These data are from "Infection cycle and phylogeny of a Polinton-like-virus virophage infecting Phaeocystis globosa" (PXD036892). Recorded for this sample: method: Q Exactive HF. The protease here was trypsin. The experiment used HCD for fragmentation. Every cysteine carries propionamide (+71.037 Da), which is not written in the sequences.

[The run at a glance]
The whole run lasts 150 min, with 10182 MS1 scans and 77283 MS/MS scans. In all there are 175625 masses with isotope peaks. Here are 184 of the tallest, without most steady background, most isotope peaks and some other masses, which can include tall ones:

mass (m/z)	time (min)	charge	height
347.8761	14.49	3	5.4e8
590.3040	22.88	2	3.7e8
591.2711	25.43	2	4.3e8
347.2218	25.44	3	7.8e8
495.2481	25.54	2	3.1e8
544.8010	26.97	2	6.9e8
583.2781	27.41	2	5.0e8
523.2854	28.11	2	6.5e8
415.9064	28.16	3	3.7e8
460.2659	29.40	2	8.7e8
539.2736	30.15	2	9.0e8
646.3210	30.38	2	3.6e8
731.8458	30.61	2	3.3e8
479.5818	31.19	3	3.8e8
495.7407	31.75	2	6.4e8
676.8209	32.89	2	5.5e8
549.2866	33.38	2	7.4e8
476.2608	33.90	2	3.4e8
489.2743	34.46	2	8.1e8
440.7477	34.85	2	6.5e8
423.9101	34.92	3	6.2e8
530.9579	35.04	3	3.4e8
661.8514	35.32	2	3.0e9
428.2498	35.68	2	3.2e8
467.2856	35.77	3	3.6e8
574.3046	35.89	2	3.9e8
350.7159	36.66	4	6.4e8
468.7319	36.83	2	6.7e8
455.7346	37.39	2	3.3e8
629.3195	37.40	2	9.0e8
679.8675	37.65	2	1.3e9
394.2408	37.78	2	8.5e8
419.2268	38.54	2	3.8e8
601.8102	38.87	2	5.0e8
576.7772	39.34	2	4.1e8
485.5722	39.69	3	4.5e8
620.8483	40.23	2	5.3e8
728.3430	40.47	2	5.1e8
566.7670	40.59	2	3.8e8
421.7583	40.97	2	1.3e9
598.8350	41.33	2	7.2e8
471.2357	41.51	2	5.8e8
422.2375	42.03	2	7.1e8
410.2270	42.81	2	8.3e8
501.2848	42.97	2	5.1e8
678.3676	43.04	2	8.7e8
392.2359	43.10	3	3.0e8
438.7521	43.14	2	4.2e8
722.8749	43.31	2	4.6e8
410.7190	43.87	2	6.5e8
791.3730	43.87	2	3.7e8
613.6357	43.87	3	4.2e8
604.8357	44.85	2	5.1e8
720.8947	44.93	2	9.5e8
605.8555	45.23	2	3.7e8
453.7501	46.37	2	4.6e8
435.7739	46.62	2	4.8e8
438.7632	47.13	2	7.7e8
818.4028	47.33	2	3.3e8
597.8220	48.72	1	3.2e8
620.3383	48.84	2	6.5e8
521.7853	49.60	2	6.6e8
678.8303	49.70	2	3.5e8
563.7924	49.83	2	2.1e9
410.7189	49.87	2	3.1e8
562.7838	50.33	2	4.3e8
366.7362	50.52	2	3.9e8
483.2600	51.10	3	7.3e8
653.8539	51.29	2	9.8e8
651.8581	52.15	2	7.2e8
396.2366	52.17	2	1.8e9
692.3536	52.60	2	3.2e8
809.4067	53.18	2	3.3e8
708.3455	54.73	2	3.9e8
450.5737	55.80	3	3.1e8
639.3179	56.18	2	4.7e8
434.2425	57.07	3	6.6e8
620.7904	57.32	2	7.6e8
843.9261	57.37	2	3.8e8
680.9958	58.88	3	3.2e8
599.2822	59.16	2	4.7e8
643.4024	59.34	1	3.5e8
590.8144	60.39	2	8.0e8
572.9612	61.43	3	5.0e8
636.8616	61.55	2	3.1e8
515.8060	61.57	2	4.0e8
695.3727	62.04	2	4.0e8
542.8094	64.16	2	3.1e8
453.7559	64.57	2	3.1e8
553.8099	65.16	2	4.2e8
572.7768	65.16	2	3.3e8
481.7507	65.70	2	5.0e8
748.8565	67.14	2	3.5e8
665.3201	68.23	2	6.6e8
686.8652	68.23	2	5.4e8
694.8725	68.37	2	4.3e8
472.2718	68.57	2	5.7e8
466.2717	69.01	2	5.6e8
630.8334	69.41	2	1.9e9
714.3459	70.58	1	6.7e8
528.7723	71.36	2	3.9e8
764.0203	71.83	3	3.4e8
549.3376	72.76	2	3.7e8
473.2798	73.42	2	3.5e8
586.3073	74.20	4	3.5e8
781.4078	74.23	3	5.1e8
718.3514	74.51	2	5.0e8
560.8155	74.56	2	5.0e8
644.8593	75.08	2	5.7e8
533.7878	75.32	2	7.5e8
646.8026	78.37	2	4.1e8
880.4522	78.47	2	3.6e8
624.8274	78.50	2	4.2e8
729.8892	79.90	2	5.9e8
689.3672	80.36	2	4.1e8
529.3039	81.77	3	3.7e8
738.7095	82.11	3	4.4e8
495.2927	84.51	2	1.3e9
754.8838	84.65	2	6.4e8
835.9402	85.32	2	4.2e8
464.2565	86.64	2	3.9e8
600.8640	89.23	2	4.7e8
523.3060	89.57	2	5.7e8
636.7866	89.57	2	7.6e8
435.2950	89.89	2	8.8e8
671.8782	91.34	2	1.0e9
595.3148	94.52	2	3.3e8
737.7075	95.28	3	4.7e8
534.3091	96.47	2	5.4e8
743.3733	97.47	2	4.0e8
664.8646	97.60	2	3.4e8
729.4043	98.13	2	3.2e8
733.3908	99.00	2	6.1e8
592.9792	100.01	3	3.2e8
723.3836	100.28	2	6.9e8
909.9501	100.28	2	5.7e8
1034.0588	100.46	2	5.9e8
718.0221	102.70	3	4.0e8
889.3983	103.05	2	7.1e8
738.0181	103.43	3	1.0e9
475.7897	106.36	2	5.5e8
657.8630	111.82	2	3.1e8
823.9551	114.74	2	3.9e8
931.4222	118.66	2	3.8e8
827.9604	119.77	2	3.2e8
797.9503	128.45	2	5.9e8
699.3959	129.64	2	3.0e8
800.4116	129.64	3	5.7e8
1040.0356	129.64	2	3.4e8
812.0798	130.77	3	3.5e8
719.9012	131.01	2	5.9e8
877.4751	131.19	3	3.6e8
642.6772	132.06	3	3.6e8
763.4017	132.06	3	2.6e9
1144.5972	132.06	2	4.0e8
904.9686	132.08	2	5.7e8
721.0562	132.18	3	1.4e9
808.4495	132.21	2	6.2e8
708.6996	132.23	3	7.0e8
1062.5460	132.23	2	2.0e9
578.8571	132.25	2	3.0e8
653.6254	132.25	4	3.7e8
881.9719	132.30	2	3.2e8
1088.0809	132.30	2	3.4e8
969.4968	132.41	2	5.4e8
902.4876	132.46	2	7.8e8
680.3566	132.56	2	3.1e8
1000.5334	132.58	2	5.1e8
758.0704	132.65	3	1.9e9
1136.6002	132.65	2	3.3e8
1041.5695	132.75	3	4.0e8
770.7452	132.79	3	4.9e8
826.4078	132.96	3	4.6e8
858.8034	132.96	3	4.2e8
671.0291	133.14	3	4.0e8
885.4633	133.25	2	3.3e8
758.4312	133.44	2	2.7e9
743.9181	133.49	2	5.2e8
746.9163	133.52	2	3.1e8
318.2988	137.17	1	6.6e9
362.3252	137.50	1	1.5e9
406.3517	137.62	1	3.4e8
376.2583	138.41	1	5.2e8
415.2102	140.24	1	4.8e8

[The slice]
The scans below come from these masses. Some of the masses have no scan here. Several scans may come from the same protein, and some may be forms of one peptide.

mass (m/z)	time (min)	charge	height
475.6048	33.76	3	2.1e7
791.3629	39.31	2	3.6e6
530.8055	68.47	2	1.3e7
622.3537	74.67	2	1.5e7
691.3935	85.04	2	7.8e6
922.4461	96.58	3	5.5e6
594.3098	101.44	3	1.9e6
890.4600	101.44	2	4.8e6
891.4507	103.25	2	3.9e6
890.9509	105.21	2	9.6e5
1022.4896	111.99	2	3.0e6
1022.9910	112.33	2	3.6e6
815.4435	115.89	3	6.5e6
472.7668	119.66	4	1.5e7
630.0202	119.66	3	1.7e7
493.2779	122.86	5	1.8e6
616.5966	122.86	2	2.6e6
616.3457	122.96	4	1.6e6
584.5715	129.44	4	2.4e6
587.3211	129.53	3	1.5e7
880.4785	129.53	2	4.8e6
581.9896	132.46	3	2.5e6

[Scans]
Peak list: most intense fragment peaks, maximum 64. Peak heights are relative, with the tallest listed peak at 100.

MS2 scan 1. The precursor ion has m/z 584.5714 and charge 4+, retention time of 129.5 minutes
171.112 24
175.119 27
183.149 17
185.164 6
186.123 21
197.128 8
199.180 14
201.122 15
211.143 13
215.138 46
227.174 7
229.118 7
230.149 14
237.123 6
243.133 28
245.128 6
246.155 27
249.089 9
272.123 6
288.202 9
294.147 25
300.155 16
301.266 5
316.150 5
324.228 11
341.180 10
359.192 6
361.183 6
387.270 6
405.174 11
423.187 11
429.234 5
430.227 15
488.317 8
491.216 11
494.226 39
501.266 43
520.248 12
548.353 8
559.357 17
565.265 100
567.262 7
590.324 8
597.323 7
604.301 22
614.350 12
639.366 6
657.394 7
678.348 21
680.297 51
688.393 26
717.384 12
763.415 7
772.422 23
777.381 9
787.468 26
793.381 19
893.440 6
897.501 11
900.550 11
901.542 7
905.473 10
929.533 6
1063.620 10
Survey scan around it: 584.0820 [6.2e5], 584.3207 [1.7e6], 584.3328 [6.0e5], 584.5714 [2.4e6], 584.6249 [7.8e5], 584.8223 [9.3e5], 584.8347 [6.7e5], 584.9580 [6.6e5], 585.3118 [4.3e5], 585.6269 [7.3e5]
Interpreted peaks:
y2 +M(ox)K	294.147
y3 +E	423.187
y4 +A	494.226
y5 +A	565.265
y6 +L	678.348
b2 +GI	171.112
b3 +E	300.155
b7	777.381
b8 +K	905.473
b14(2+)	772.422
b17(3+) +LLA	614.350
y2-CH4SO	230.149
y3-CH4SO	359.192
y3-H2O	405.174
y4-CH4SO	430.227
y5-CH4SO	501.266
b14-H2O(2+)	763.415
internal-AAE	272.123
internal-ISD	316.150
internal-PIL	324.228
internal-LISD	429.234
internal-PILISD	639.366
Top hit: GIEFKDSKPILISDLLAAEM(ox)K isolated at M+1
Confidence: 99%
Source protein: Glycerol-3-phosphate dehydrogenase [NAD(+)] (PANT1444_LOCUS14174, A0A7S0EYM2, Phaeocystis antarctica)

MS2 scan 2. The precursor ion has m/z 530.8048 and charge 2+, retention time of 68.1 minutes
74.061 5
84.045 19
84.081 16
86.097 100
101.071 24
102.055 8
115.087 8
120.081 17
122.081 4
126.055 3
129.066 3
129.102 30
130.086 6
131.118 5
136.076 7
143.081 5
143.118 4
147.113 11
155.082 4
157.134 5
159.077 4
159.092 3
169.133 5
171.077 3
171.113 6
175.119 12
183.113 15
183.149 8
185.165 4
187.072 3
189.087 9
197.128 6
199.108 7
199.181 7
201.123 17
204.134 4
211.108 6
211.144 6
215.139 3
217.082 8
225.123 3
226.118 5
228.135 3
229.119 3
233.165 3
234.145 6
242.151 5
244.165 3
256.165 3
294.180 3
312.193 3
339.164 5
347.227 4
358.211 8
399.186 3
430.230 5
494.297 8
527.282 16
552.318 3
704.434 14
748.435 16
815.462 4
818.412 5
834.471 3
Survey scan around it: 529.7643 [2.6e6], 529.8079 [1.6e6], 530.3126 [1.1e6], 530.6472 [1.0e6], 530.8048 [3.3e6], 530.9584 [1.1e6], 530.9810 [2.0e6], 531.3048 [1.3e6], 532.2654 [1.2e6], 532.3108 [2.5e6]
Interpreted peaks:
y1 +K	147.113
y2 +S	234.145
y3 +L	347.227
y4 +F	494.297
y6 +PI	704.434
b2 +EV	229.119
y1-H2O	129.102
y1-NH3	130.086
y7-NH3	815.462
b2-H2O	211.108
b3-H2O	339.164
a1	102.055
a2	201.123
internal-PIF	358.211
E-H2O immonium	84.045
K-NH3 immonium	84.081
L/I immonium	86.097
Q immonium	101.071
F immonium	120.081
Top hit: EVQPIFLSK
Confidence: 99%
Source protein: Tic22-like family protein (PANT1444_LOCUS21565, A0A7S0I601, Phaeocystis antarctica)

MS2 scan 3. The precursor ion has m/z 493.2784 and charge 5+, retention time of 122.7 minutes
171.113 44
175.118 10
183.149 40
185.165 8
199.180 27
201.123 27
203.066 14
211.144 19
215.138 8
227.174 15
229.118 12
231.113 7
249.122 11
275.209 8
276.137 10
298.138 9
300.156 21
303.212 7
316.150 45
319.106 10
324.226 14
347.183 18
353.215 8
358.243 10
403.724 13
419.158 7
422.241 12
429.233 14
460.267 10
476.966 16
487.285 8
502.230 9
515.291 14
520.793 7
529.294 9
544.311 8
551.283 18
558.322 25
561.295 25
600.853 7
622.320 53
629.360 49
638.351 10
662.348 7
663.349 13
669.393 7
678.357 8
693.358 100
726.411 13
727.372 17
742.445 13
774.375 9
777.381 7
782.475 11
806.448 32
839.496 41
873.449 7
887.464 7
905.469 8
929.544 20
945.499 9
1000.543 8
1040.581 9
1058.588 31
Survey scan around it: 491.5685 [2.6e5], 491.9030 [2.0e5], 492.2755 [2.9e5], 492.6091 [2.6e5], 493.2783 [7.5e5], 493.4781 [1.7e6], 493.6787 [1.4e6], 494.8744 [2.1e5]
Interpreted peaks:
y2 +KK	275.209
y3 +M(ox)	422.241
y4 +E	551.283
y5 +A	622.320
y6 +A	693.358
y6(2+)	347.183
y7 +L	806.448
y7(2+)	403.724
y8(2+) +L	460.267
y10(2+) +SD	561.295
b2 +GI	171.113
b3 +E	300.156
b7	777.381
b8 +K	905.469
b14(3+)	515.291
y3-CH4SO	358.243
y4-CH4SO	487.285
y5-CH4SO	558.322
y6-CH4SO	629.360
y7-CH4SO	742.445
y10-CH4SO(2+)	529.294
b8-H2O	887.464
internal-ISD-H2O	298.138
internal-ISD	316.150
internal-PIL	324.226
internal-AAEM(ox)	419.158
internal-LISD	429.233
Top hit: GIEFKDSKPILISDLLAAEM(ox)KK
Confidence: 99%
Source protein: Glycerol-3-phosphate dehydrogenase [NAD(+)] (PANT1444_LOCUS14174, A0A7S0EYM2, Phaeocystis antarctica)

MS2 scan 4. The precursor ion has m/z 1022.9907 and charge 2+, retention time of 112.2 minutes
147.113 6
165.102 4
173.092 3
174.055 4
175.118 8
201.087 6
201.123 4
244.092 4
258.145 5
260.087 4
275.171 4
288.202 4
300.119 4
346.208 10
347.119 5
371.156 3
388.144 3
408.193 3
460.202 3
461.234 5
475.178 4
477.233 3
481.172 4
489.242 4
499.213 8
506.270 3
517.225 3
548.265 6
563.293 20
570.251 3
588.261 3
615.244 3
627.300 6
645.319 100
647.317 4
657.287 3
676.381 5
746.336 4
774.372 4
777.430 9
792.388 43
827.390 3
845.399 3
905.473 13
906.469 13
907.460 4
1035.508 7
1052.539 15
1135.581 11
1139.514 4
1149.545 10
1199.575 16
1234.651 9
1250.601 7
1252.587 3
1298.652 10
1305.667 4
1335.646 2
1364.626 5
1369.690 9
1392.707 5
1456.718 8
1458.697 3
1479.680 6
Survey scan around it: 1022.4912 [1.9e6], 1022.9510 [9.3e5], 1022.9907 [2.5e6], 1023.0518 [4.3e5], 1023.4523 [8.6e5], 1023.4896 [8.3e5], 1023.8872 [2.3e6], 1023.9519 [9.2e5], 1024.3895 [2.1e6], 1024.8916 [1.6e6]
Interpreted peaks:
y1 +K	147.113
y2 +Q	275.171
y3 +A	346.208
y4 +D	461.234
y5 +S	548.265
y6 +P	645.319
y7 +F	792.388
y8 +L	905.473
y9 +F	1052.539
y10 +M(ox)	1199.575
y11 +V	1298.652
y12 +A	1369.690
y13 +S	1456.718
b2 +LS	201.123
b5 +SGD	460.202
b6 +Q	588.261
b8 +SA	746.336
b9 +V	845.399
b12 +M(ox)FL	1252.587
y2-NH3	258.145
y7-H2O	774.372
y9-NH3	1035.508
y10-CH4SO	1135.581
y11-CH4SO	1234.651
y13-CH4SO	1392.707
b6-H2O	570.251
b7-H2O	657.287
b9-H2O	827.390
b14-NH3	1479.680
internal-DQ	244.092
internal-SGD	260.087
internal-PSD	300.119
internal-SSGD	347.119
internal-PSDA	371.156
internal-SGDQ	388.144
internal-M(ox)FL	408.193
internal-PSDAQ	499.213
y8+i	906.469
Top hit: LSSGDQSAVM(ox)FLFPSDAQK isolated at M+1
Confidence: 99%
Source protein: Tic22-like family protein (PANT1444_LOCUS21565, A0A7S0I601, Phaeocystis antarctica)

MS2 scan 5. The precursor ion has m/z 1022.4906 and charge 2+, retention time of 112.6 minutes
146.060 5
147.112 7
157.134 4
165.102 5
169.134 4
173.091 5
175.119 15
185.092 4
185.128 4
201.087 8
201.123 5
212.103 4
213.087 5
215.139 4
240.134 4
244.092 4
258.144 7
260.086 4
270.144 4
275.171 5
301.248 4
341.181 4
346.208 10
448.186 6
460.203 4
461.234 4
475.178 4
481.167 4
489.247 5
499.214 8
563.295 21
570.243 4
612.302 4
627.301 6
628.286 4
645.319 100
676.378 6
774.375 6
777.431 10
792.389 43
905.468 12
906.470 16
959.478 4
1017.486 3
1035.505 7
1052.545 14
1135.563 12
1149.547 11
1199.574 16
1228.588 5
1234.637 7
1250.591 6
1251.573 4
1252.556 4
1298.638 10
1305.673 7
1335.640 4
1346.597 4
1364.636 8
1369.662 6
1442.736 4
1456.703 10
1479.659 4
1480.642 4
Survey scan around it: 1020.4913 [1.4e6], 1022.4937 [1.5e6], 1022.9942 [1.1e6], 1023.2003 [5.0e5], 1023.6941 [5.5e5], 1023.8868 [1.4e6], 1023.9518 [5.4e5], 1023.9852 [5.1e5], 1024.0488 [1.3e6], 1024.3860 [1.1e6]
Interpreted peaks:
y1 +K	147.112
y2 +Q	275.171
y3 +A	346.208
y4 +D	461.234
y6 +PS	645.319
y7 +F	792.389
y8 +L	905.468
y9 +F	1052.545
y10 +M(ox)	1199.574
y11 +V	1298.638
y12 +A	1369.662
y13 +S	1456.703
b2 +LS	201.123
b5 +SGD	460.203
y2-NH3	258.144
y6-H2O	627.301
y6-NH3	628.286
y7-H2O	774.375
y9-NH3	1035.505
y11-CH4SO	1234.637
y12-CH4SO	1305.673
b3-H2O	270.144
b6-H2O	570.243
b14-NH3	1479.659
internal-PS	185.092
internal-DQ	244.092
internal-SGD	260.086
internal-PSDAQ	499.214
Top hit: LSSGDQSAVM(ox)FLFPSDAQK
Confidence: 99%
Source protein: Tic22-like family protein (PANT1444_LOCUS21565, A0A7S0I601, Phaeocystis antarctica)

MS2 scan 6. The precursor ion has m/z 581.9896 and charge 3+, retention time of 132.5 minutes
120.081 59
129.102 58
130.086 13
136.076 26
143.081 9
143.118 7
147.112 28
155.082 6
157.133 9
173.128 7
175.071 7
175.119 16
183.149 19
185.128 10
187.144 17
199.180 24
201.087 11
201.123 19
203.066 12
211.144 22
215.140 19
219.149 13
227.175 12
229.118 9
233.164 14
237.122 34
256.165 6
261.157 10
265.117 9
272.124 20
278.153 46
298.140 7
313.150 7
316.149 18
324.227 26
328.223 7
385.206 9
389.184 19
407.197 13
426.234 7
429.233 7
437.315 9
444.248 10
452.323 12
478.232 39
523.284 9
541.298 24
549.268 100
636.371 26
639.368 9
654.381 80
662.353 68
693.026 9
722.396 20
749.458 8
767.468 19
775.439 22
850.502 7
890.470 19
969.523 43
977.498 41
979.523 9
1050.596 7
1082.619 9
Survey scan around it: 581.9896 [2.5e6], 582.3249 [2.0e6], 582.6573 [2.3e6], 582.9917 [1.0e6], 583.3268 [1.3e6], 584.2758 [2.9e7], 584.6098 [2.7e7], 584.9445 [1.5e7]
Interpreted peaks:
y1 +K	147.112
y2 +M	278.153
y3 +E	407.197
y4 +A	478.232
y5 +A	549.268
y6 +L	662.353
y7 +L	775.439
y8 +D	890.470
y9 +S	977.498
b2 +DS	203.066
b5 +KPI	541.298
b6 +L	654.381
b7 +I	767.468
b9 +SD	969.523
b10 +L	1082.619
y1-H2O	129.102
y1-NH3	130.086
y3-H2O	389.184
b3-H2O	313.150
b5-H2O	523.284
b6-H2O	636.371
b7-H2O	749.458
a2	175.071
internal-AA	143.081
internal-LA-CO	157.133
internal-IS-CO	173.128
internal-PI-CO	183.149
internal-LA	185.128
internal-IL-CO	199.180
internal-AE	201.087
internal-IS	201.123
internal-PI	211.144
internal-IL	227.175
internal-DL	229.118
internal-LAA	256.165
internal-AAE	272.124
internal-ISD-H2O	298.140
internal-ISD	316.149
internal-PIL	324.227
internal-LAAE	385.206
internal-LISD	429.233
internal-PILI	437.315
internal-KPIL	452.323
internal-PILISD	639.368
Top hit: DSKPILISDLLAAEMK
Confidence: 99%
Source protein: Glycerol-3-phosphate dehydrogenase [NAD(+)] (PANT1444_LOCUS14174, A0A7S0EYM2, Phaeocystis antarctica)

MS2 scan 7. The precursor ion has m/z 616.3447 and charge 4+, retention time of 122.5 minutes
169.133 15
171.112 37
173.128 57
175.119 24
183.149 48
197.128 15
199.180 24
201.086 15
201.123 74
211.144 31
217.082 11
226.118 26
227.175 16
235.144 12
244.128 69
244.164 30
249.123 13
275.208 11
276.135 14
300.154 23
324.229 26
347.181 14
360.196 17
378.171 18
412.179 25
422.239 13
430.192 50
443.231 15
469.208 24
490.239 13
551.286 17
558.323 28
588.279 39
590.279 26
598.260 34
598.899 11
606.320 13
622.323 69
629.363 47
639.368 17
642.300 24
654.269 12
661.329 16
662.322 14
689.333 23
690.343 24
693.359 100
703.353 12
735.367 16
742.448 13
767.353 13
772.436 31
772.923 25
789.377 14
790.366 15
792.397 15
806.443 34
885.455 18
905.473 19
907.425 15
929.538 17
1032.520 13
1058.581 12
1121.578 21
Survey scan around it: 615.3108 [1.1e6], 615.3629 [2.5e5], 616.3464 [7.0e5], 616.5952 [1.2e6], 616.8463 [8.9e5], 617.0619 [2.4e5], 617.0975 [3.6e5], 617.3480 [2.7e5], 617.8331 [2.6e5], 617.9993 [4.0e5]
The same neutral mass as scan 3, at another charge and at about the same time. Shared peaks include that scan's b8, y2, y3, y4, y5, y6, y6(2+) and y7.
Interpreted peaks:
y2 +KK	275.208
y3 +M(ox)	422.239
y4 +E	551.286
y5 +A	622.323
y6 +A	693.359
y6(2+)	347.181
y7 +L	806.443
y10 +SDL	1121.578
b2 +GI	171.112
b3 +E	300.154
b6 +FKD	690.343
b8 +SK	905.473
y5-CH4SO	558.323
y6-CH4SO	629.363
y7-CH4SO	742.448
internal-PIL	324.229
internal-PILISD	639.368
Top hit: GIEFKDSKPILISDLLAAEM(ox)KK
Confidence: 99%
Source protein: Glycerol-3-phosphate dehydrogenase [NAD(+)] (PANT1444_LOCUS14174, A0A7S0EYM2, Phaeocystis antarctica)

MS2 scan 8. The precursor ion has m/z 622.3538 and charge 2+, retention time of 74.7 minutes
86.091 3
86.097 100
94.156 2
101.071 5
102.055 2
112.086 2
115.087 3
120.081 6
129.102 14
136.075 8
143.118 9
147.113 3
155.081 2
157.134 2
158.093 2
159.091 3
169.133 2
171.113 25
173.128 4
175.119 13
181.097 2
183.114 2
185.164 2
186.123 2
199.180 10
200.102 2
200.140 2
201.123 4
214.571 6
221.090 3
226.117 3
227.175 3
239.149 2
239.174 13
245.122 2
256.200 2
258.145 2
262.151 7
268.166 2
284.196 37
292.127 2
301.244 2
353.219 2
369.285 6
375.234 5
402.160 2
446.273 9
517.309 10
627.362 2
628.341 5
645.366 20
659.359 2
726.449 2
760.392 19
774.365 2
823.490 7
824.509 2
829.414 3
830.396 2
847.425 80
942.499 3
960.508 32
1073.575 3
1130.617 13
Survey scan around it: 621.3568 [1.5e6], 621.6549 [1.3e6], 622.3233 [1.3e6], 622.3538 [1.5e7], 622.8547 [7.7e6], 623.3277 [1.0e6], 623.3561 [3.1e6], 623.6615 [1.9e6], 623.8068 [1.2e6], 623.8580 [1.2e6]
Interpreted peaks:
y1 +R	175.119
y2 +S	262.151
y3 +L	375.234
y4 +A	446.273
y5 +A	517.309
y6 +Q	645.366
y7 +D	760.392
y8 +S	847.425
y9 +L	960.508
y11 +GL	1130.617
b2 +IG	171.113
b3 +L	284.196
y1-NH3	158.093
y2-NH3	245.122
y6-H2O	627.362
y6-NH3	628.341
y8-H2O	829.414
y8-NH3	830.396
y9-H2O	942.499
a2	143.118
a3	256.200
internal-LS-CO	173.128
internal-LS-H2O	183.114
internal-LL-CO	199.180
internal-QA	200.102
internal-LS	201.123
internal-LL	227.175
internal-SDQA	402.160
L/I immonium	86.097
Q immonium	101.071
R-NH3 immonium	112.086
Top hit: IGLLSDQAALSR
Confidence: 99%
Source protein: ERAP1-like C-terminal domain-containing protein (PANT1444_LOCUS17231, A0A7S0F7Y9, Phaeocystis antarctica)

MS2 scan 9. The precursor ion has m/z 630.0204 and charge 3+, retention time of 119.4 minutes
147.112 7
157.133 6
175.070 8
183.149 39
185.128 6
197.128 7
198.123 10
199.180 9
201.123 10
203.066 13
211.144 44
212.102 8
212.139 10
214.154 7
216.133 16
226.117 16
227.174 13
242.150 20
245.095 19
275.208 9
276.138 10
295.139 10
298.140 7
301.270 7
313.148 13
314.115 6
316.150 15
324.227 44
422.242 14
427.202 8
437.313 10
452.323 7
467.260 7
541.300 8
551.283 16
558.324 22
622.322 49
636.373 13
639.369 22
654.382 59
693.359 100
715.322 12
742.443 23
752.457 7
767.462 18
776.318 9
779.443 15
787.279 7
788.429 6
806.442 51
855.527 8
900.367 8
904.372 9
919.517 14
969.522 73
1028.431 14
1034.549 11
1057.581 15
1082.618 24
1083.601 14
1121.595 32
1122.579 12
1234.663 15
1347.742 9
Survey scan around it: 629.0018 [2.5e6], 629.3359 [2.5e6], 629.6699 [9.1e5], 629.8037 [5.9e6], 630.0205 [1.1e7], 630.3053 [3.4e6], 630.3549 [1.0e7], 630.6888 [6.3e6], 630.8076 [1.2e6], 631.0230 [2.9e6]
Compared with scan 7, the neutral mass is about 574.31 Da lighter. The peaks in common include that scan's y2, y3, y4, y5, y6, y7 and y10.
Interpreted peaks:
y1 +K	147.112
y2 +K	275.208
y3 +M(ox)	422.242
y4 +E	551.283
y5 +A	622.322
y6 +A	693.359
y7 +L	806.442
y8 +L	919.517
y9 +D	1034.549
y10 +S	1121.595
y11 +I	1234.663
y12 +L	1347.742
y14(2+) +PI	779.443
b2 +DS	203.066
b5 +KPI	541.300
b6 +L	654.382
b7 +I	767.462
b9 +SD	969.522
b10 +L	1082.618
y5-CH4SO	558.324
y7-CH4SO	742.443
y7-H2O	788.429
y8-CH4SO	855.527
y10-CH4SO	1057.581
b3-H2O	313.148
b6-H2O	636.373
a2	175.070
internal-LA-CO	157.133
internal-PI-CO	183.149
internal-LA	185.128
internal-SK-H2O	198.123
internal-IL-CO	199.180
internal-IS	201.123
internal-PI	211.144
internal-SK	216.133
internal-IL	227.174
internal-M(ox)K	276.138
internal-ISD-H2O	298.140
internal-ISD	316.150
internal-PIL	324.227
internal-PILI	437.313
internal-KPIL	452.323
internal-PILISD	639.369
Top hit: DSKPILISDLLAAEM(ox)KK
Confidence: 99%
Source protein: Glycerol-3-phosphate dehydrogenase [NAD(+)] (PANT1444_LOCUS14174, A0A7S0EYM2, Phaeocystis antarctica)

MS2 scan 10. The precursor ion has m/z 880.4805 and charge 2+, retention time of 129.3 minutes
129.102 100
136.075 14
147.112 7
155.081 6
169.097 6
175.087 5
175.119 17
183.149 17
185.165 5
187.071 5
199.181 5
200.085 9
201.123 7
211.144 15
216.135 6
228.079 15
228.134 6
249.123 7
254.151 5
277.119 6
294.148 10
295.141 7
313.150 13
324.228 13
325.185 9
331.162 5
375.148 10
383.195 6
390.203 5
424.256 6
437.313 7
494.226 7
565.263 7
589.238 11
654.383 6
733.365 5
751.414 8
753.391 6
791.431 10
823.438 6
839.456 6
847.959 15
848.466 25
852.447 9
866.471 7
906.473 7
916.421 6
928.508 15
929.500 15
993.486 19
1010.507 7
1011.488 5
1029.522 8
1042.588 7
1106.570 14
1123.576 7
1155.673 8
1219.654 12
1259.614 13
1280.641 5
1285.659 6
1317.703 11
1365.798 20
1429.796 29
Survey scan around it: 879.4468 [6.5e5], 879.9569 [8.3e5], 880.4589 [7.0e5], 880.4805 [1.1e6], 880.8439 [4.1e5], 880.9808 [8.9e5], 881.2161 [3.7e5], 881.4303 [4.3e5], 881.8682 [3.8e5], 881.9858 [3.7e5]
Against scan 6, the neutral mass is about 16.00 Da heavier. Recurring here: scan 6's b6 and y1. Shifted by that mass: scan 6's y2 to 294.148, y4 to 494.226, y5 to 565.263, y7 to 791.431, y9 to 993.486.
Interpreted peaks:
y1 +K	147.112
y2 +M(ox)	294.148
y4 +AE	494.226
y5 +A	565.263
y7 +LL	791.431
y9 +SD	993.486
y10 +I	1106.570
y11 +L	1219.654
y13 +PI	1429.796
b3 +DSK	331.162
b6 +PIL	654.383
y1-H2O	129.102
y2-NH3	277.119
y13-CH4SO	1365.798
b3-H2O	313.150
internal-PIL	324.228
internal-PILI	437.313
Top hit: DSKPILISDLLAAEM(ox)K
Confidence: 99%
Source protein: Glycerol-3-phosphate dehydrogenase [NAD(+)] (PANT1444_LOCUS14174, A0A7S0EYM2, Phaeocystis antarctica)

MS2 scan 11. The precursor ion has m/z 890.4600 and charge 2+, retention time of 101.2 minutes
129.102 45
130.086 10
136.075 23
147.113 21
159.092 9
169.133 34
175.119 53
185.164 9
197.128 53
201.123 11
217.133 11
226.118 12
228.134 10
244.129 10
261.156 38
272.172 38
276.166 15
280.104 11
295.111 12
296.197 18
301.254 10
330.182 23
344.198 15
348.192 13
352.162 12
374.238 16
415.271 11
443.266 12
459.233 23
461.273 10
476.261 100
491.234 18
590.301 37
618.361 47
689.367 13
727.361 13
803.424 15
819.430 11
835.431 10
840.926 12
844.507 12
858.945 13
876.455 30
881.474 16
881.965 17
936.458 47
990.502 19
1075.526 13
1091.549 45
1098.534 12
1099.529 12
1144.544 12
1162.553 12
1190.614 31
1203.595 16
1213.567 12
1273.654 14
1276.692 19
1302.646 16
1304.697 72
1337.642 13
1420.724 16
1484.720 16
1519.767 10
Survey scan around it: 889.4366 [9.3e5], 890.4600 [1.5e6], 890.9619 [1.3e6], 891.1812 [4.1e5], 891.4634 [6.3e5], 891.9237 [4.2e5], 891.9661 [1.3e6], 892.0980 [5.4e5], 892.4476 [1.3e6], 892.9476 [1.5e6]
Interpreted peaks:
y1 +K	147.113
y2 +N	261.156
y3 +L	374.238
y5 +PF	618.361
y8 +GGS	819.430
y9 +G	876.455
y10 +N	990.502
y11 +T	1091.549
y12 +V	1190.614
y13 +M(ox)	1337.642
y14 +F	1484.720
y16(2+) +PV	840.926
b2 +VP	197.128
b3 +V	296.197
b4 +F	443.266
b5 +M(ox)	590.301
b6 +V	689.367
b11	1075.526
b12 +S	1162.553
b15 +PFL	1519.767
y1-H2O	129.102
y1-NH3	130.086
y2-NH3	244.129
y13-CH4SO	1273.654
y14-CH4SO	1420.724
b12-H2O	1144.544
a2	169.133
a4	415.271
internal-PVF	344.198
internal-PVFM(ox)	491.234
Top hit: VPVFM(ox)VTNGGGSPFLNK
Confidence: 99%
Source protein: Tic22-like family protein (PANT1444_LOCUS21565, A0A7S0I601, Phaeocystis antarctica)

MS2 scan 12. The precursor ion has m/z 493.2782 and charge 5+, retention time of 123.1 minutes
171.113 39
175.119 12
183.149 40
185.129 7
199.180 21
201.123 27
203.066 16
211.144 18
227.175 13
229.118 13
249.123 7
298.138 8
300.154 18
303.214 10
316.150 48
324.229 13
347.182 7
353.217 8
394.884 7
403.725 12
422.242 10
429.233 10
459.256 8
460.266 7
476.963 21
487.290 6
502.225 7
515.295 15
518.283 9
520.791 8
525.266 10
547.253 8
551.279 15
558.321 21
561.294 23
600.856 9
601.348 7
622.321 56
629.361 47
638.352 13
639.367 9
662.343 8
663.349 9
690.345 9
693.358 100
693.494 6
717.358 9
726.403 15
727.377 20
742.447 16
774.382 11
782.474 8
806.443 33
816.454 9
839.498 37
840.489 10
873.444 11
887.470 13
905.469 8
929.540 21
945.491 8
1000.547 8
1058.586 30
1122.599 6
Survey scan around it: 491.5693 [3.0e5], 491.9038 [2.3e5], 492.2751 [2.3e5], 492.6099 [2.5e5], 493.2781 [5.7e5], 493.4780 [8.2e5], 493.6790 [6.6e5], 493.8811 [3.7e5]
Same precursor as scan 3 and at about the same time. The peaks in common include scan 3's y4, y5, y6, y6(2+), y7, y7(2+), y8(2+) and y10(2+).
Interpreted peaks:
y3 +M(ox)KK	422.242
y4 +E	551.279
y5 +A	622.321
y6 +A	693.358
y6(2+)	347.182
y7 +L	806.443
y7(2+)	403.725
y8(2+) +L	460.266
y10(2+) +SD	561.294
y20(5+)	459.256
b2 +GI	171.113
b3 +E	300.154
b6 +FKD	690.345
b8 +SK	905.469
y5-CH4SO	558.321
y6-CH4SO	629.361
y7-CH4SO	742.447
internal-ISD-H2O	298.138
internal-ISD	316.150
internal-PIL	324.229
internal-LISD	429.233
internal-PILISD	639.367
Top hit: GIEFKDSKPILISDLLAAEM(ox)KK
Confidence: 99%
Source protein: Glycerol-3-phosphate dehydrogenase [NAD(+)] (PANT1444_LOCUS14174, A0A7S0EYM2, Phaeocystis antarctica)

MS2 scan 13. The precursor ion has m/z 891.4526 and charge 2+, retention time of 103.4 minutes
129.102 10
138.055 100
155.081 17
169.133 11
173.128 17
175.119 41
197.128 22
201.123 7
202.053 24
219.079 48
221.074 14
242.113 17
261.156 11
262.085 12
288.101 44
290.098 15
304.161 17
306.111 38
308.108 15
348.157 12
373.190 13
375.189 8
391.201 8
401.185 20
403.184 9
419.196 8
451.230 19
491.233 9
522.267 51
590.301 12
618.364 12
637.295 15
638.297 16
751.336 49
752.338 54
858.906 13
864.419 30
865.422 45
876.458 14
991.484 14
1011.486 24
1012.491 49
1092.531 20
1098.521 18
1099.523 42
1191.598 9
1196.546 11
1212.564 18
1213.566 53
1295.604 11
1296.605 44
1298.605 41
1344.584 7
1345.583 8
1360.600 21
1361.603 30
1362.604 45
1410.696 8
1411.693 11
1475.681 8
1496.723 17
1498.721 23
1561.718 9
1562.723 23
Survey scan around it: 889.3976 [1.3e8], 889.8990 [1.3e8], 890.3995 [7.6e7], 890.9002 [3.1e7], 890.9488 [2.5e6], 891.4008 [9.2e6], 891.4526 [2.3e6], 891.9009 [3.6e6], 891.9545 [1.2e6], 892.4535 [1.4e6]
Interpreted peaks:
y2 +NK	261.156
y5 +PFL	618.364
y9	876.458
y10 +N(deam)	991.484
y11 +T	1092.531
y12 +V	1191.598
b2 +VP	197.128
b5 +VFM(ox)	590.301
y1-H2O	129.102
a2	169.133
Top hit: VPVFM(ox)VTN(deam)GGGSPFLNK isolated at M+1
Confidence: 50%
Lower-ranked matches: something else, probability 50%
Source protein: Tic22-like family protein (PANT1444_LOCUS21565, A0A7S0I601, Phaeocystis antarctica), if the peptide is right

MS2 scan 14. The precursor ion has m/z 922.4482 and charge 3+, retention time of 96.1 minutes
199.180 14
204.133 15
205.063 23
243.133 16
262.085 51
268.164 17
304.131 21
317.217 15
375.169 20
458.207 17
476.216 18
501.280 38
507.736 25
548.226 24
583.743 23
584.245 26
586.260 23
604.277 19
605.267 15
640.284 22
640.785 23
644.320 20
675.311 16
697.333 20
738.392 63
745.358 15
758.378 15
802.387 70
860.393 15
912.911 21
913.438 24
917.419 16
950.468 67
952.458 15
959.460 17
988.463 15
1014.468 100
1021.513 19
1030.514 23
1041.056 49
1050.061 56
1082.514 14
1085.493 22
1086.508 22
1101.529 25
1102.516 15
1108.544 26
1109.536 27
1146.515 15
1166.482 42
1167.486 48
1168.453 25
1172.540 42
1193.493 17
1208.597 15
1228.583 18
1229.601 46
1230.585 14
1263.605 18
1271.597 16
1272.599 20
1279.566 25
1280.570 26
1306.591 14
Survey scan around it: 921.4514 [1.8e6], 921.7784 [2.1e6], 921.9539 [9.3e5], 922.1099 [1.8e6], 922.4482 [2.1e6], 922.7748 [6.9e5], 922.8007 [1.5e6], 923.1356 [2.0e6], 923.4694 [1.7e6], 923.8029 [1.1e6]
Interpreted peaks: -
Top hit: not identified

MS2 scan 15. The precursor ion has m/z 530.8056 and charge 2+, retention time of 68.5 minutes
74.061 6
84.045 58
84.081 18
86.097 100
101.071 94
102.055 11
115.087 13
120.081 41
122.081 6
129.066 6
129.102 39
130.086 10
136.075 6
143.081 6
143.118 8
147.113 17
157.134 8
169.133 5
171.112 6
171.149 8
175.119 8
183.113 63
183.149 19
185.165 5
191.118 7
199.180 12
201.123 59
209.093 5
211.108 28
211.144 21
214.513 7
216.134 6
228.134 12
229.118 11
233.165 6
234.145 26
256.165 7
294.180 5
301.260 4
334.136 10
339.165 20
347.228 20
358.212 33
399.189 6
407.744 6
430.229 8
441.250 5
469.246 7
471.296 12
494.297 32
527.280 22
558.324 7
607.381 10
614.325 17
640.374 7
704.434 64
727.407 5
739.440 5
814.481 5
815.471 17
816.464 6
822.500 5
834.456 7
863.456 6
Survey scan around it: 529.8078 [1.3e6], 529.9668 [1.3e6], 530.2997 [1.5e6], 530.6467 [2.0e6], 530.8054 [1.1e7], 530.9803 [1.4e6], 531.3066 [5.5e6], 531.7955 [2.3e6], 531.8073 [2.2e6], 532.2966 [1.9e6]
Same precursor as scan 2 and at about the same time. The peaks in common include scan 2's b2, y1, y2, y3, y4 and y6.
Interpreted peaks:
y1 +K	147.113
y2 +S	234.145
y3 +L	347.228
y4 +F	494.297
y5 +I	607.381
y6 +P	704.434
b2 +EV	229.118
y1-H2O	129.102
y1-NH3	130.086
y2-H2O	216.134
y7-H2O	814.481
y7-NH3	815.471
y7-H2O(2+)	407.744
b2-H2O	211.108
b3-H2O	339.165
a1	102.055
a2	201.123
internal-PI-CO	183.149
internal-PI	211.144
internal-VQ	228.134
internal-PIF	358.212
internal-PIFL	471.296
internal-PIFLS	558.324
E-H2O immonium	84.045
K-NH3 immonium	84.081
L/I immonium	86.097
Q immonium	101.071
F immonium	120.081
Top hit: EVQPIFLSK
Confidence: 99%
Source protein: Tic22-like family protein (PANT1444_LOCUS21565, A0A7S0I601, Phaeocystis antarctica)

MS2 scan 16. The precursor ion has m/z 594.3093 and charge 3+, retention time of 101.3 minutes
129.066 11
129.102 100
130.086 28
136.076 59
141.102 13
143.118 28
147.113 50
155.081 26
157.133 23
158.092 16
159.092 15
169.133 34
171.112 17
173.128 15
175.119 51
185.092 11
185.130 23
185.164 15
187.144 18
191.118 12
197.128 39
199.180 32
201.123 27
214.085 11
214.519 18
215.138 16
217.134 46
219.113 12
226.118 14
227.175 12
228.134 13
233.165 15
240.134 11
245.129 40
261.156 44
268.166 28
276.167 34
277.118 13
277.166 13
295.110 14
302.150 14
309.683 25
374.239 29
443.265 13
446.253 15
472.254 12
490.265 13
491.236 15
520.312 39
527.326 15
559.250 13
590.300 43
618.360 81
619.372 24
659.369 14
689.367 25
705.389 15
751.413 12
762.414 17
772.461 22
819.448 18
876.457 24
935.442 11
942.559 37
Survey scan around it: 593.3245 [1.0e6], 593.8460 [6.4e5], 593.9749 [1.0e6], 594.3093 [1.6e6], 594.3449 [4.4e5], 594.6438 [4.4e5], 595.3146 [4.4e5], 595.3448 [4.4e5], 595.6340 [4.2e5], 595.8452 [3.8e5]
Interpreted peaks:
y1 +K	147.113
y2 +N	261.156
y3 +L	374.239
y5 +PF	618.360
y5(2+)	309.683
y6 +S	705.389
y7 +G	762.414
y9 +GG	876.457
b2 +VP	197.128
b4 +VF	443.265
b5 +M(ox)	590.300
b6 +V	689.367
y1-H2O	129.102
y1-NH3	130.086
a2	169.133
internal-PFLN	472.254
internal-PVFM(ox)	491.236
Top hit: VPVFM(ox)VTNGGGSPFLNK isolated at M+1
Confidence: 98%
Source protein: Tic22-like family protein (PANT1444_LOCUS21565, A0A7S0I601, Phaeocystis antarctica)

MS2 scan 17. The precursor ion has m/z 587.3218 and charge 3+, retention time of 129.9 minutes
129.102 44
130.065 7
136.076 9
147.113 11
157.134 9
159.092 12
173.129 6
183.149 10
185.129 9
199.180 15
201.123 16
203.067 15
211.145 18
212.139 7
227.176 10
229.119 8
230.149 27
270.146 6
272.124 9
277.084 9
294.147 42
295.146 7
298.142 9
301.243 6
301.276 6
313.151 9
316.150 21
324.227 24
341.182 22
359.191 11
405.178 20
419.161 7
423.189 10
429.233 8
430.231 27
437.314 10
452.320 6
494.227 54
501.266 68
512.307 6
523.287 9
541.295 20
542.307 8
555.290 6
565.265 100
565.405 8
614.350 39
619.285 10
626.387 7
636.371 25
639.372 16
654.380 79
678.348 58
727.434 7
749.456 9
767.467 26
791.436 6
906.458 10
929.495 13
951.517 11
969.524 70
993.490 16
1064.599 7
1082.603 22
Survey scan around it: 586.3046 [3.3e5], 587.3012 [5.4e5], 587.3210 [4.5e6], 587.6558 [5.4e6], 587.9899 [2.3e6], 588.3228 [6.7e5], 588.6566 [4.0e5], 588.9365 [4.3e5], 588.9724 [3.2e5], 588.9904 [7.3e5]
The same neutral mass as scan 10, in a different charge state. The peaks in common include scan 10's b6, y1, y2, y4, y5, y7 and y9.
Interpreted peaks:
y1 +K	147.113
y2 +M(ox)	294.147
y3 +E	423.189
y4 +A	494.227
y5 +A	565.265
y6 +L	678.348
y7 +L	791.436
y8 +D	906.458
y9 +S	993.490
b2 +DS	203.067
b5 +KPI	541.295
b6 +L	654.380
b7 +I	767.467
b9 +SD	969.524
b10 +L	1082.603
y1-H2O	129.102
y2-CH4SO	230.149
y3-CH4SO	359.191
y3-H2O	405.178
y4-CH4SO	430.231
y5-CH4SO	501.266
y6-CH4SO	614.350
y7-CH4SO	727.434
y9-CH4SO	929.495
b3-H2O	313.151
b5-H2O	523.287
b6-H2O	636.371
b7-H2O	749.456
b9-H2O	951.517
b10-H2O	1064.599
a6	626.387
internal-LA-CO	157.134
internal-IS-CO	173.129
internal-PI-CO	183.149
internal-LA	185.129
internal-IL-CO	199.180
internal-IS	201.123
internal-PI	211.145
internal-IL	227.176
internal-DL	229.119
internal-AAE	272.124
internal-EM(ox)	277.084
internal-ISD-H2O	298.142
internal-ISD	316.150
internal-PIL	324.227
internal-AAEM(ox)	419.161
internal-LISD	429.233
internal-PILI	437.314
internal-KPIL	452.320
internal-PILISD	639.372
Top hit: DSKPILISDLLAAEM(ox)K
Confidence: 99%
Source protein: Glycerol-3-phosphate dehydrogenase [NAD(+)] (PANT1444_LOCUS14174, A0A7S0EYM2, Phaeocystis antarctica)

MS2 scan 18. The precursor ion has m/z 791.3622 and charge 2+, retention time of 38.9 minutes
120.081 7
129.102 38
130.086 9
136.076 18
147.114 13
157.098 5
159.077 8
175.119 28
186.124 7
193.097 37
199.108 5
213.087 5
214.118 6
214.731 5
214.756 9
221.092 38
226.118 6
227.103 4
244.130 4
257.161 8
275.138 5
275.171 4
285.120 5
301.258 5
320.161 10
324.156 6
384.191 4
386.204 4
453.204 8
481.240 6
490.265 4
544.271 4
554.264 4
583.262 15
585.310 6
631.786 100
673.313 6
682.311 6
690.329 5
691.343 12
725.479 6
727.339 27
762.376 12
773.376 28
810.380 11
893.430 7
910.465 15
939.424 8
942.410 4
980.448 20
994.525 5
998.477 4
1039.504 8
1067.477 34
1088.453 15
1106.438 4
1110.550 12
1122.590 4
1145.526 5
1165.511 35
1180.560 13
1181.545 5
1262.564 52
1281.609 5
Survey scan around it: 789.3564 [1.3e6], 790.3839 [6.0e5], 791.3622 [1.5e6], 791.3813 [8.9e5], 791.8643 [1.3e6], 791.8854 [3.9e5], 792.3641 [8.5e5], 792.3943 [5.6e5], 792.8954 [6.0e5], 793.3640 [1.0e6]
Interpreted peaks:
y1 +R	175.119
y3 +YD	453.204
y4 +T	554.264
y5 +Q	682.311
y6 +Q	810.380
y7 +E	939.424
y9 +PE	1165.511
y9(2+)	583.262
y10 +P	1262.564
y10(2+)	631.786
b2 +GY	221.092
b3 +V	320.161
a2	193.097
internal-PE-CO	199.108
internal-PE	227.103
internal-PPE	324.156
Y immonium	136.076
Top hit: GYVPPEEQQTYDR
Confidence: 99%
Source protein: WIBG Mago-binding domain-containing protein (PANT1444_LOCUS10309, A0A7S0HL36, Phaeocystis antarctica)

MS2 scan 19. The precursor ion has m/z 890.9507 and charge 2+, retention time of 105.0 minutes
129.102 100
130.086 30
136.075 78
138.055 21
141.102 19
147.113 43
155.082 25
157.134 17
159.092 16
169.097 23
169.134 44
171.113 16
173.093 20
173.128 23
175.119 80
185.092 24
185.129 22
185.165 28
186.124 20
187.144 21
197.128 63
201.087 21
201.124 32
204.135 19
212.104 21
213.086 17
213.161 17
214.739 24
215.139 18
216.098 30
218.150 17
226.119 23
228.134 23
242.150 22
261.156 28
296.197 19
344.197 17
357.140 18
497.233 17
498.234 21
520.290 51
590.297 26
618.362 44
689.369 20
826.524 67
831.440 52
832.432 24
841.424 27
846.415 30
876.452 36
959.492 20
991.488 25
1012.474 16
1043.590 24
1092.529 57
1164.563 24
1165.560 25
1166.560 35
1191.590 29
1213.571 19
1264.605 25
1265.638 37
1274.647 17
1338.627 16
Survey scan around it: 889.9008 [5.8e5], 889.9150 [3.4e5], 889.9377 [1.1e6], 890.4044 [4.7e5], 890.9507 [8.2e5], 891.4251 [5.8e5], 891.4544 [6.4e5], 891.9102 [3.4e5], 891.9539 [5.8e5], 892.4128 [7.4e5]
Compared with scan 11, the neutral mass is about 0.98 Da heavier. Shared peaks include scan 11's b2, b3, b5, b6, y1, y2, y5 and y9. Moved by the same mass, divided by the ion's charge: that scan's y10 to 991.488, y11 to 1092.529, y12 to 1191.590, y13 to 1338.627, y16(2+) to 841.424.
Interpreted peaks:
y1 +K	147.113
y2 +N	261.156
y5 +PFL	618.362
y9	876.452
y10 +N(deam)	991.488
y11 +T	1092.529
y12 +V	1191.590
y13 +M(ox)	1338.627
y16(2+) +PVF	841.424
b2 +VP	197.128
b3 +V	296.197
b5 +FM(ox)	590.297
b6 +V	689.369
y1-H2O	129.102
y1-NH3	130.086
a2	169.134
internal-PVF	344.197
Top hit: VPVFM(ox)VTN(deam)GGGSPFLNK
Confidence: 99%
Source protein: Tic22-like family protein (PANT1444_LOCUS21565, A0A7S0I601, Phaeocystis antarctica)

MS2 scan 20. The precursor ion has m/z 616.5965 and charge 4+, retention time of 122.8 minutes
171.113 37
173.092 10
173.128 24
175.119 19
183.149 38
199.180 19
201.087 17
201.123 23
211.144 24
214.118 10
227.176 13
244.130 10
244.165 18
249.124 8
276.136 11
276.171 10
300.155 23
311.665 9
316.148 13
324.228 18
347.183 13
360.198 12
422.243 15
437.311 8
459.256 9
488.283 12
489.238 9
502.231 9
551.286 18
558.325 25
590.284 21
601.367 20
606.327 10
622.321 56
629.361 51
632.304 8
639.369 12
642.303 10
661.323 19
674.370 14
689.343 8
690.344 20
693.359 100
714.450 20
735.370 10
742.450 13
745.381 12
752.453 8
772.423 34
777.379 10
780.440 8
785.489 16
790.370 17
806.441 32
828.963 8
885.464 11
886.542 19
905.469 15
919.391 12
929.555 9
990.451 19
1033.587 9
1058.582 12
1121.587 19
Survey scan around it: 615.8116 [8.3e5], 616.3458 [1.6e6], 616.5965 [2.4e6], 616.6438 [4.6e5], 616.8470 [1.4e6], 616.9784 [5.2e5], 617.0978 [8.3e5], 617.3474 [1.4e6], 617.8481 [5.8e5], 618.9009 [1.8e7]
Interpreted peaks:
y3 +M(ox)KK	422.243
y4 +E	551.286
y5 +A	622.321
y5(2+)	311.665
y6 +A	693.359
y6(2+)	347.183
y7 +L	806.441
y10 +SDL	1121.587
b2 +GI	171.113
b3 +E	300.155
b6 +FKD	690.344
b7 +S	777.379
b8 +K	905.469
b14(2+)	772.423
b15(2+) +L	828.963
y5-CH4SO	558.325
y6-CH4SO	629.361
y7-CH4SO	742.450
internal-ISD	316.148
internal-PIL	324.228
internal-PILI	437.311
internal-KDSK	459.256
internal-PILISD	639.369
Top hit: GIEFKDSKPILISDLLAAEM(ox)KK isolated at M+1
Confidence: 99%
Source protein: Glycerol-3-phosphate dehydrogenase [NAD(+)] (PANT1444_LOCUS14174, A0A7S0EYM2, Phaeocystis antarctica)

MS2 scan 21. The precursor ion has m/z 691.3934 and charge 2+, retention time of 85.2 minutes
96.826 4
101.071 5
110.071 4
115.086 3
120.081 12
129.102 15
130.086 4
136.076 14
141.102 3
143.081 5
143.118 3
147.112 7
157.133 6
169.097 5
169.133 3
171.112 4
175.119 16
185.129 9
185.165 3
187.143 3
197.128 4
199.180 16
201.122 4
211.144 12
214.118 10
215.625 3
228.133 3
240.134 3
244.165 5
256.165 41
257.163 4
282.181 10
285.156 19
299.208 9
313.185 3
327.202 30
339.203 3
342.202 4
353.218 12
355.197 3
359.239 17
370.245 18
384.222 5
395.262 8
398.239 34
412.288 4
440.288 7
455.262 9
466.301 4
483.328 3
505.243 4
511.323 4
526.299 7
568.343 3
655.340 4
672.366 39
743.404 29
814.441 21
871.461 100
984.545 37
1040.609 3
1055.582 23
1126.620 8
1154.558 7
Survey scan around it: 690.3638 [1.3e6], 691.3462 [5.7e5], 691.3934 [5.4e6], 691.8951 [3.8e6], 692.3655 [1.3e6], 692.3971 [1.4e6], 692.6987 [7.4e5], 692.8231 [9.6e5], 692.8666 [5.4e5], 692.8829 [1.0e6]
Interpreted peaks:
y1 +R	175.119
y3 +AL	359.239
y6 +PTD	672.366
y7 +A	743.404
y8 +A	814.441
y9 +G	871.461
y10 +L	984.545
y11 +A	1055.582
y12 +A	1126.620
b2 +AA	143.081
b3 +L	256.165
b4 +A	327.202
b5 +A	398.239
b6 +L	511.323
b7 +G	568.343
y6-NH3	655.340
a2	115.086
a4	299.208
a5	370.245
a6	483.328
internal-AP-CO	141.102
internal-LG-CO	143.118
internal-AL-CO	157.133
internal-AP	169.097
internal-LG	171.112
internal-AL	185.129
internal-AAP	240.134
internal-AALG	313.185
Top hit: AALAALGAAPTDALR
Confidence: 99%
Source protein: ERAP1-like C-terminal domain-containing protein (PANT1444_LOCUS17231, A0A7S0F7Y9, Phaeocystis antarctica)

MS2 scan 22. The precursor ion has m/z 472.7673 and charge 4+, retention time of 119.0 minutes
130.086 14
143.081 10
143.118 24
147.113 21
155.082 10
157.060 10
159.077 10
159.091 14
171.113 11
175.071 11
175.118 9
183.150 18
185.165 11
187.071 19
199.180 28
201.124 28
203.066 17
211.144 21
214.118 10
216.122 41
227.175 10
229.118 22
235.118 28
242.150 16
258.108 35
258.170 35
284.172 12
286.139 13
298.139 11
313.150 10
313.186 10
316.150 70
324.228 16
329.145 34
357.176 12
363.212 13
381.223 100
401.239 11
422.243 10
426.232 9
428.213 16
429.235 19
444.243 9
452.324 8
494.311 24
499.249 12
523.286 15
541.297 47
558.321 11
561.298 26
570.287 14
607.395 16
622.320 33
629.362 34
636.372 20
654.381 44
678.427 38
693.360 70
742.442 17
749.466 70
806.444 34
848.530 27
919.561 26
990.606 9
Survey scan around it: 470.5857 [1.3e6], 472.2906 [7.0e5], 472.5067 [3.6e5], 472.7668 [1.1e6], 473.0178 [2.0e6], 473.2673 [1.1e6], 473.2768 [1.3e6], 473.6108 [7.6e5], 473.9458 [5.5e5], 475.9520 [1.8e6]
Same neutral mass as scan 9, in a different charge state and at about the same time. The peaks in common include that scan's b2, b5, b6, y1, y3, y5, y6 and y7.
Interpreted peaks:
y1 +K	147.113
y3 +M(ox)K	422.243
y5 +AE	622.320
y6 +A	693.360
y7 +L	806.444
y10(2+) +SDL	561.298
b2 +DS	203.066
b4 +KP	428.213
b5 +I	541.297
b6 +L	654.381
y1-NH3	130.086
y5-CH4SO	558.321
y6-CH4SO	629.362
y7-CH4SO	742.442
b3-H2O	313.150
b5-H2O	523.286
b6-H2O	636.372
a2	175.071
internal-ISD-H2O	298.139
internal-SKP	313.186
internal-ISD	316.150
internal-PIL	324.228
internal-LISD	429.235
internal-KPIL	452.324
Top hit: DSKPILISDLLAAEM(ox)KK
Confidence: 99%
Source protein: Glycerol-3-phosphate dehydrogenase [NAD(+)] (PANT1444_LOCUS14174, A0A7S0EYM2, Phaeocystis antarctica)

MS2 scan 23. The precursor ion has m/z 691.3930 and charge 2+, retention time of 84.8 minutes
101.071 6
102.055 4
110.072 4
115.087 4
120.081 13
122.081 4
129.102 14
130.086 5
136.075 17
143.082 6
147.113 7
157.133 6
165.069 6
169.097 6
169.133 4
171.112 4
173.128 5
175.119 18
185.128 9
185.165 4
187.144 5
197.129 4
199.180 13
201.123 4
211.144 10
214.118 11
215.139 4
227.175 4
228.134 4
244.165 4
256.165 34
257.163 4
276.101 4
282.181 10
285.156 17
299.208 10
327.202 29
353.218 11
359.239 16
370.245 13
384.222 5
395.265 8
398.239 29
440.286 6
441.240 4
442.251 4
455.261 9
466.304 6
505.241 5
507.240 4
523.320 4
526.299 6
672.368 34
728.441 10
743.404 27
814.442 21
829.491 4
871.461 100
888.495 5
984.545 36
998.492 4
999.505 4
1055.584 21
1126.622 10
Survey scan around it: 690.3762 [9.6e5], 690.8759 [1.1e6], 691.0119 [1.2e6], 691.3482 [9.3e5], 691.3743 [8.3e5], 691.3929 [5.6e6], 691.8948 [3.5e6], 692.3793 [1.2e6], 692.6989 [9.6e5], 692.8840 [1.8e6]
Same precursor as scan 21 and at about the same time. Shared peaks include scan 21's y3, y6, y7, y8, y9, y10, y11 and y12.
Interpreted peaks:
y1 +R	175.119
y3 +AL	359.239
y6 +PTD	672.368
y7 +A	743.404
y8 +A	814.442
y9 +G	871.461
y10 +L	984.545
y11 +A	1055.584
y12 +A	1126.622
b2 +AA	143.082
b3 +L	256.165
b4 +A	327.202
b5 +A	398.239
a2	115.087
a4	299.208
a5	370.245
internal-AL-CO	157.133
internal-AP	169.097
internal-LG	171.112
internal-AL	185.128
Top hit: AALAALGAAPTDALR
Confidence: 99%
Source protein: ERAP1-like C-terminal domain-containing protein (PANT1444_LOCUS17231, A0A7S0F7Y9, Phaeocystis antarctica)

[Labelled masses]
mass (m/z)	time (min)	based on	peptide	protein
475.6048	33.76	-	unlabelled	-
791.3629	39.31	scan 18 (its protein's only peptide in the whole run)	GYVPPEEQQTYDR	WIBG Mago-binding domain-containing protein (A0A7S0HL36) (rests on one peptide)
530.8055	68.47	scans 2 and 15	EVQPIFLSK	Tic22-like family protein (A0A7S0I601)
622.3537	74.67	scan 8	IGLLSDQAALSR	ERAP1-like C-terminal domain-containing protein (A0A7S0F7Y9)
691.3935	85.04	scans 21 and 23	AALAALGAAPTDALR	ERAP1-like C-terminal domain-containing protein (A0A7S0F7Y9)
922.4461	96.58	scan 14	unlabelled	-
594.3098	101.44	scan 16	VPVFM(ox)VTNGGGSPFLNK isolated at M+1	Tic22-like family protein (A0A7S0I601)
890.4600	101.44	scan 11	VPVFM(ox)VTNGGGSPFLNK	Tic22-like family protein (A0A7S0I601)
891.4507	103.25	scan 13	VPVFM(ox)VTN(deam)GGGSPFLNK isolated at M+1 (uncertain)	Tic22-like family protein (A0A7S0I601), if the peptide is right
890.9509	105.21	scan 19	VPVFM(ox)VTN(deam)GGGSPFLNK	Tic22-like family protein (A0A7S0I601)
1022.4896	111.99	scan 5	LSSGDQSAVM(ox)FLFPSDAQK	Tic22-like family protein (A0A7S0I601)
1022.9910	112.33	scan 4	LSSGDQSAVM(ox)FLFPSDAQK isolated at M+1	Tic22-like family protein (A0A7S0I601)
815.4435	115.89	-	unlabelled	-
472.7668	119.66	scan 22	DSKPILISDLLAAEM(ox)KK	Glycerol-3-phosphate dehydrogenase [NAD(+)] (A0A7S0EYM2)
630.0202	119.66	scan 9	DSKPILISDLLAAEM(ox)KK	Glycerol-3-phosphate dehydrogenase [NAD(+)] (A0A7S0EYM2)
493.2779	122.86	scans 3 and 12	GIEFKDSKPILISDLLAAEM(ox)KK	Glycerol-3-phosphate dehydrogenase [NAD(+)] (A0A7S0EYM2)
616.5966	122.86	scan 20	GIEFKDSKPILISDLLAAEM(ox)KK isolated at M+1	Glycerol-3-phosphate dehydrogenase [NAD(+)] (A0A7S0EYM2)
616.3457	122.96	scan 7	GIEFKDSKPILISDLLAAEM(ox)KK	Glycerol-3-phosphate dehydrogenase [NAD(+)] (A0A7S0EYM2)
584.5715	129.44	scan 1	GIEFKDSKPILISDLLAAEM(ox)K isolated at M+1	Glycerol-3-phosphate dehydrogenase [NAD(+)] (A0A7S0EYM2)
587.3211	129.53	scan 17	DSKPILISDLLAAEM(ox)K	Glycerol-3-phosphate dehydrogenase [NAD(+)] (A0A7S0EYM2)
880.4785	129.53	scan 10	DSKPILISDLLAAEM(ox)K	Glycerol-3-phosphate dehydrogenase [NAD(+)] (A0A7S0EYM2)
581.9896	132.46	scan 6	DSKPILISDLLAAEMK	Glycerol-3-phosphate dehydrogenase [NAD(+)] (A0A7S0EYM2)

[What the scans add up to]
- Scans 1, 3, 6, 7, 9, 10, 12, 17, 20 and 22: 4 peptides of Glycerol-3-phosphate dehydrogenase [NAD(+)] (PANT1444_LOCUS14174, A0A7S0EYM2, Phaeocystis antarctica). These scans cover residues 147-168 of its 380 residues.
- Scans 2, 4, 5, 11, 15, 16 and 19: 3 peptides of Tic22-like family protein (PANT1444_LOCUS21565, A0A7S0I601, Phaeocystis antarctica). These scans cover residues 125-160 and 256-264 of its 347 residues. Scan 13 may belong here too.
- Scans 8, 21 and 23: 2 peptides of ERAP1-like C-terminal domain-containing protein (PANT1444_LOCUS17231, A0A7S0F7Y9, Phaeocystis antarctica). These scans cover residues 71-82 and 238-252 of its 384 residues.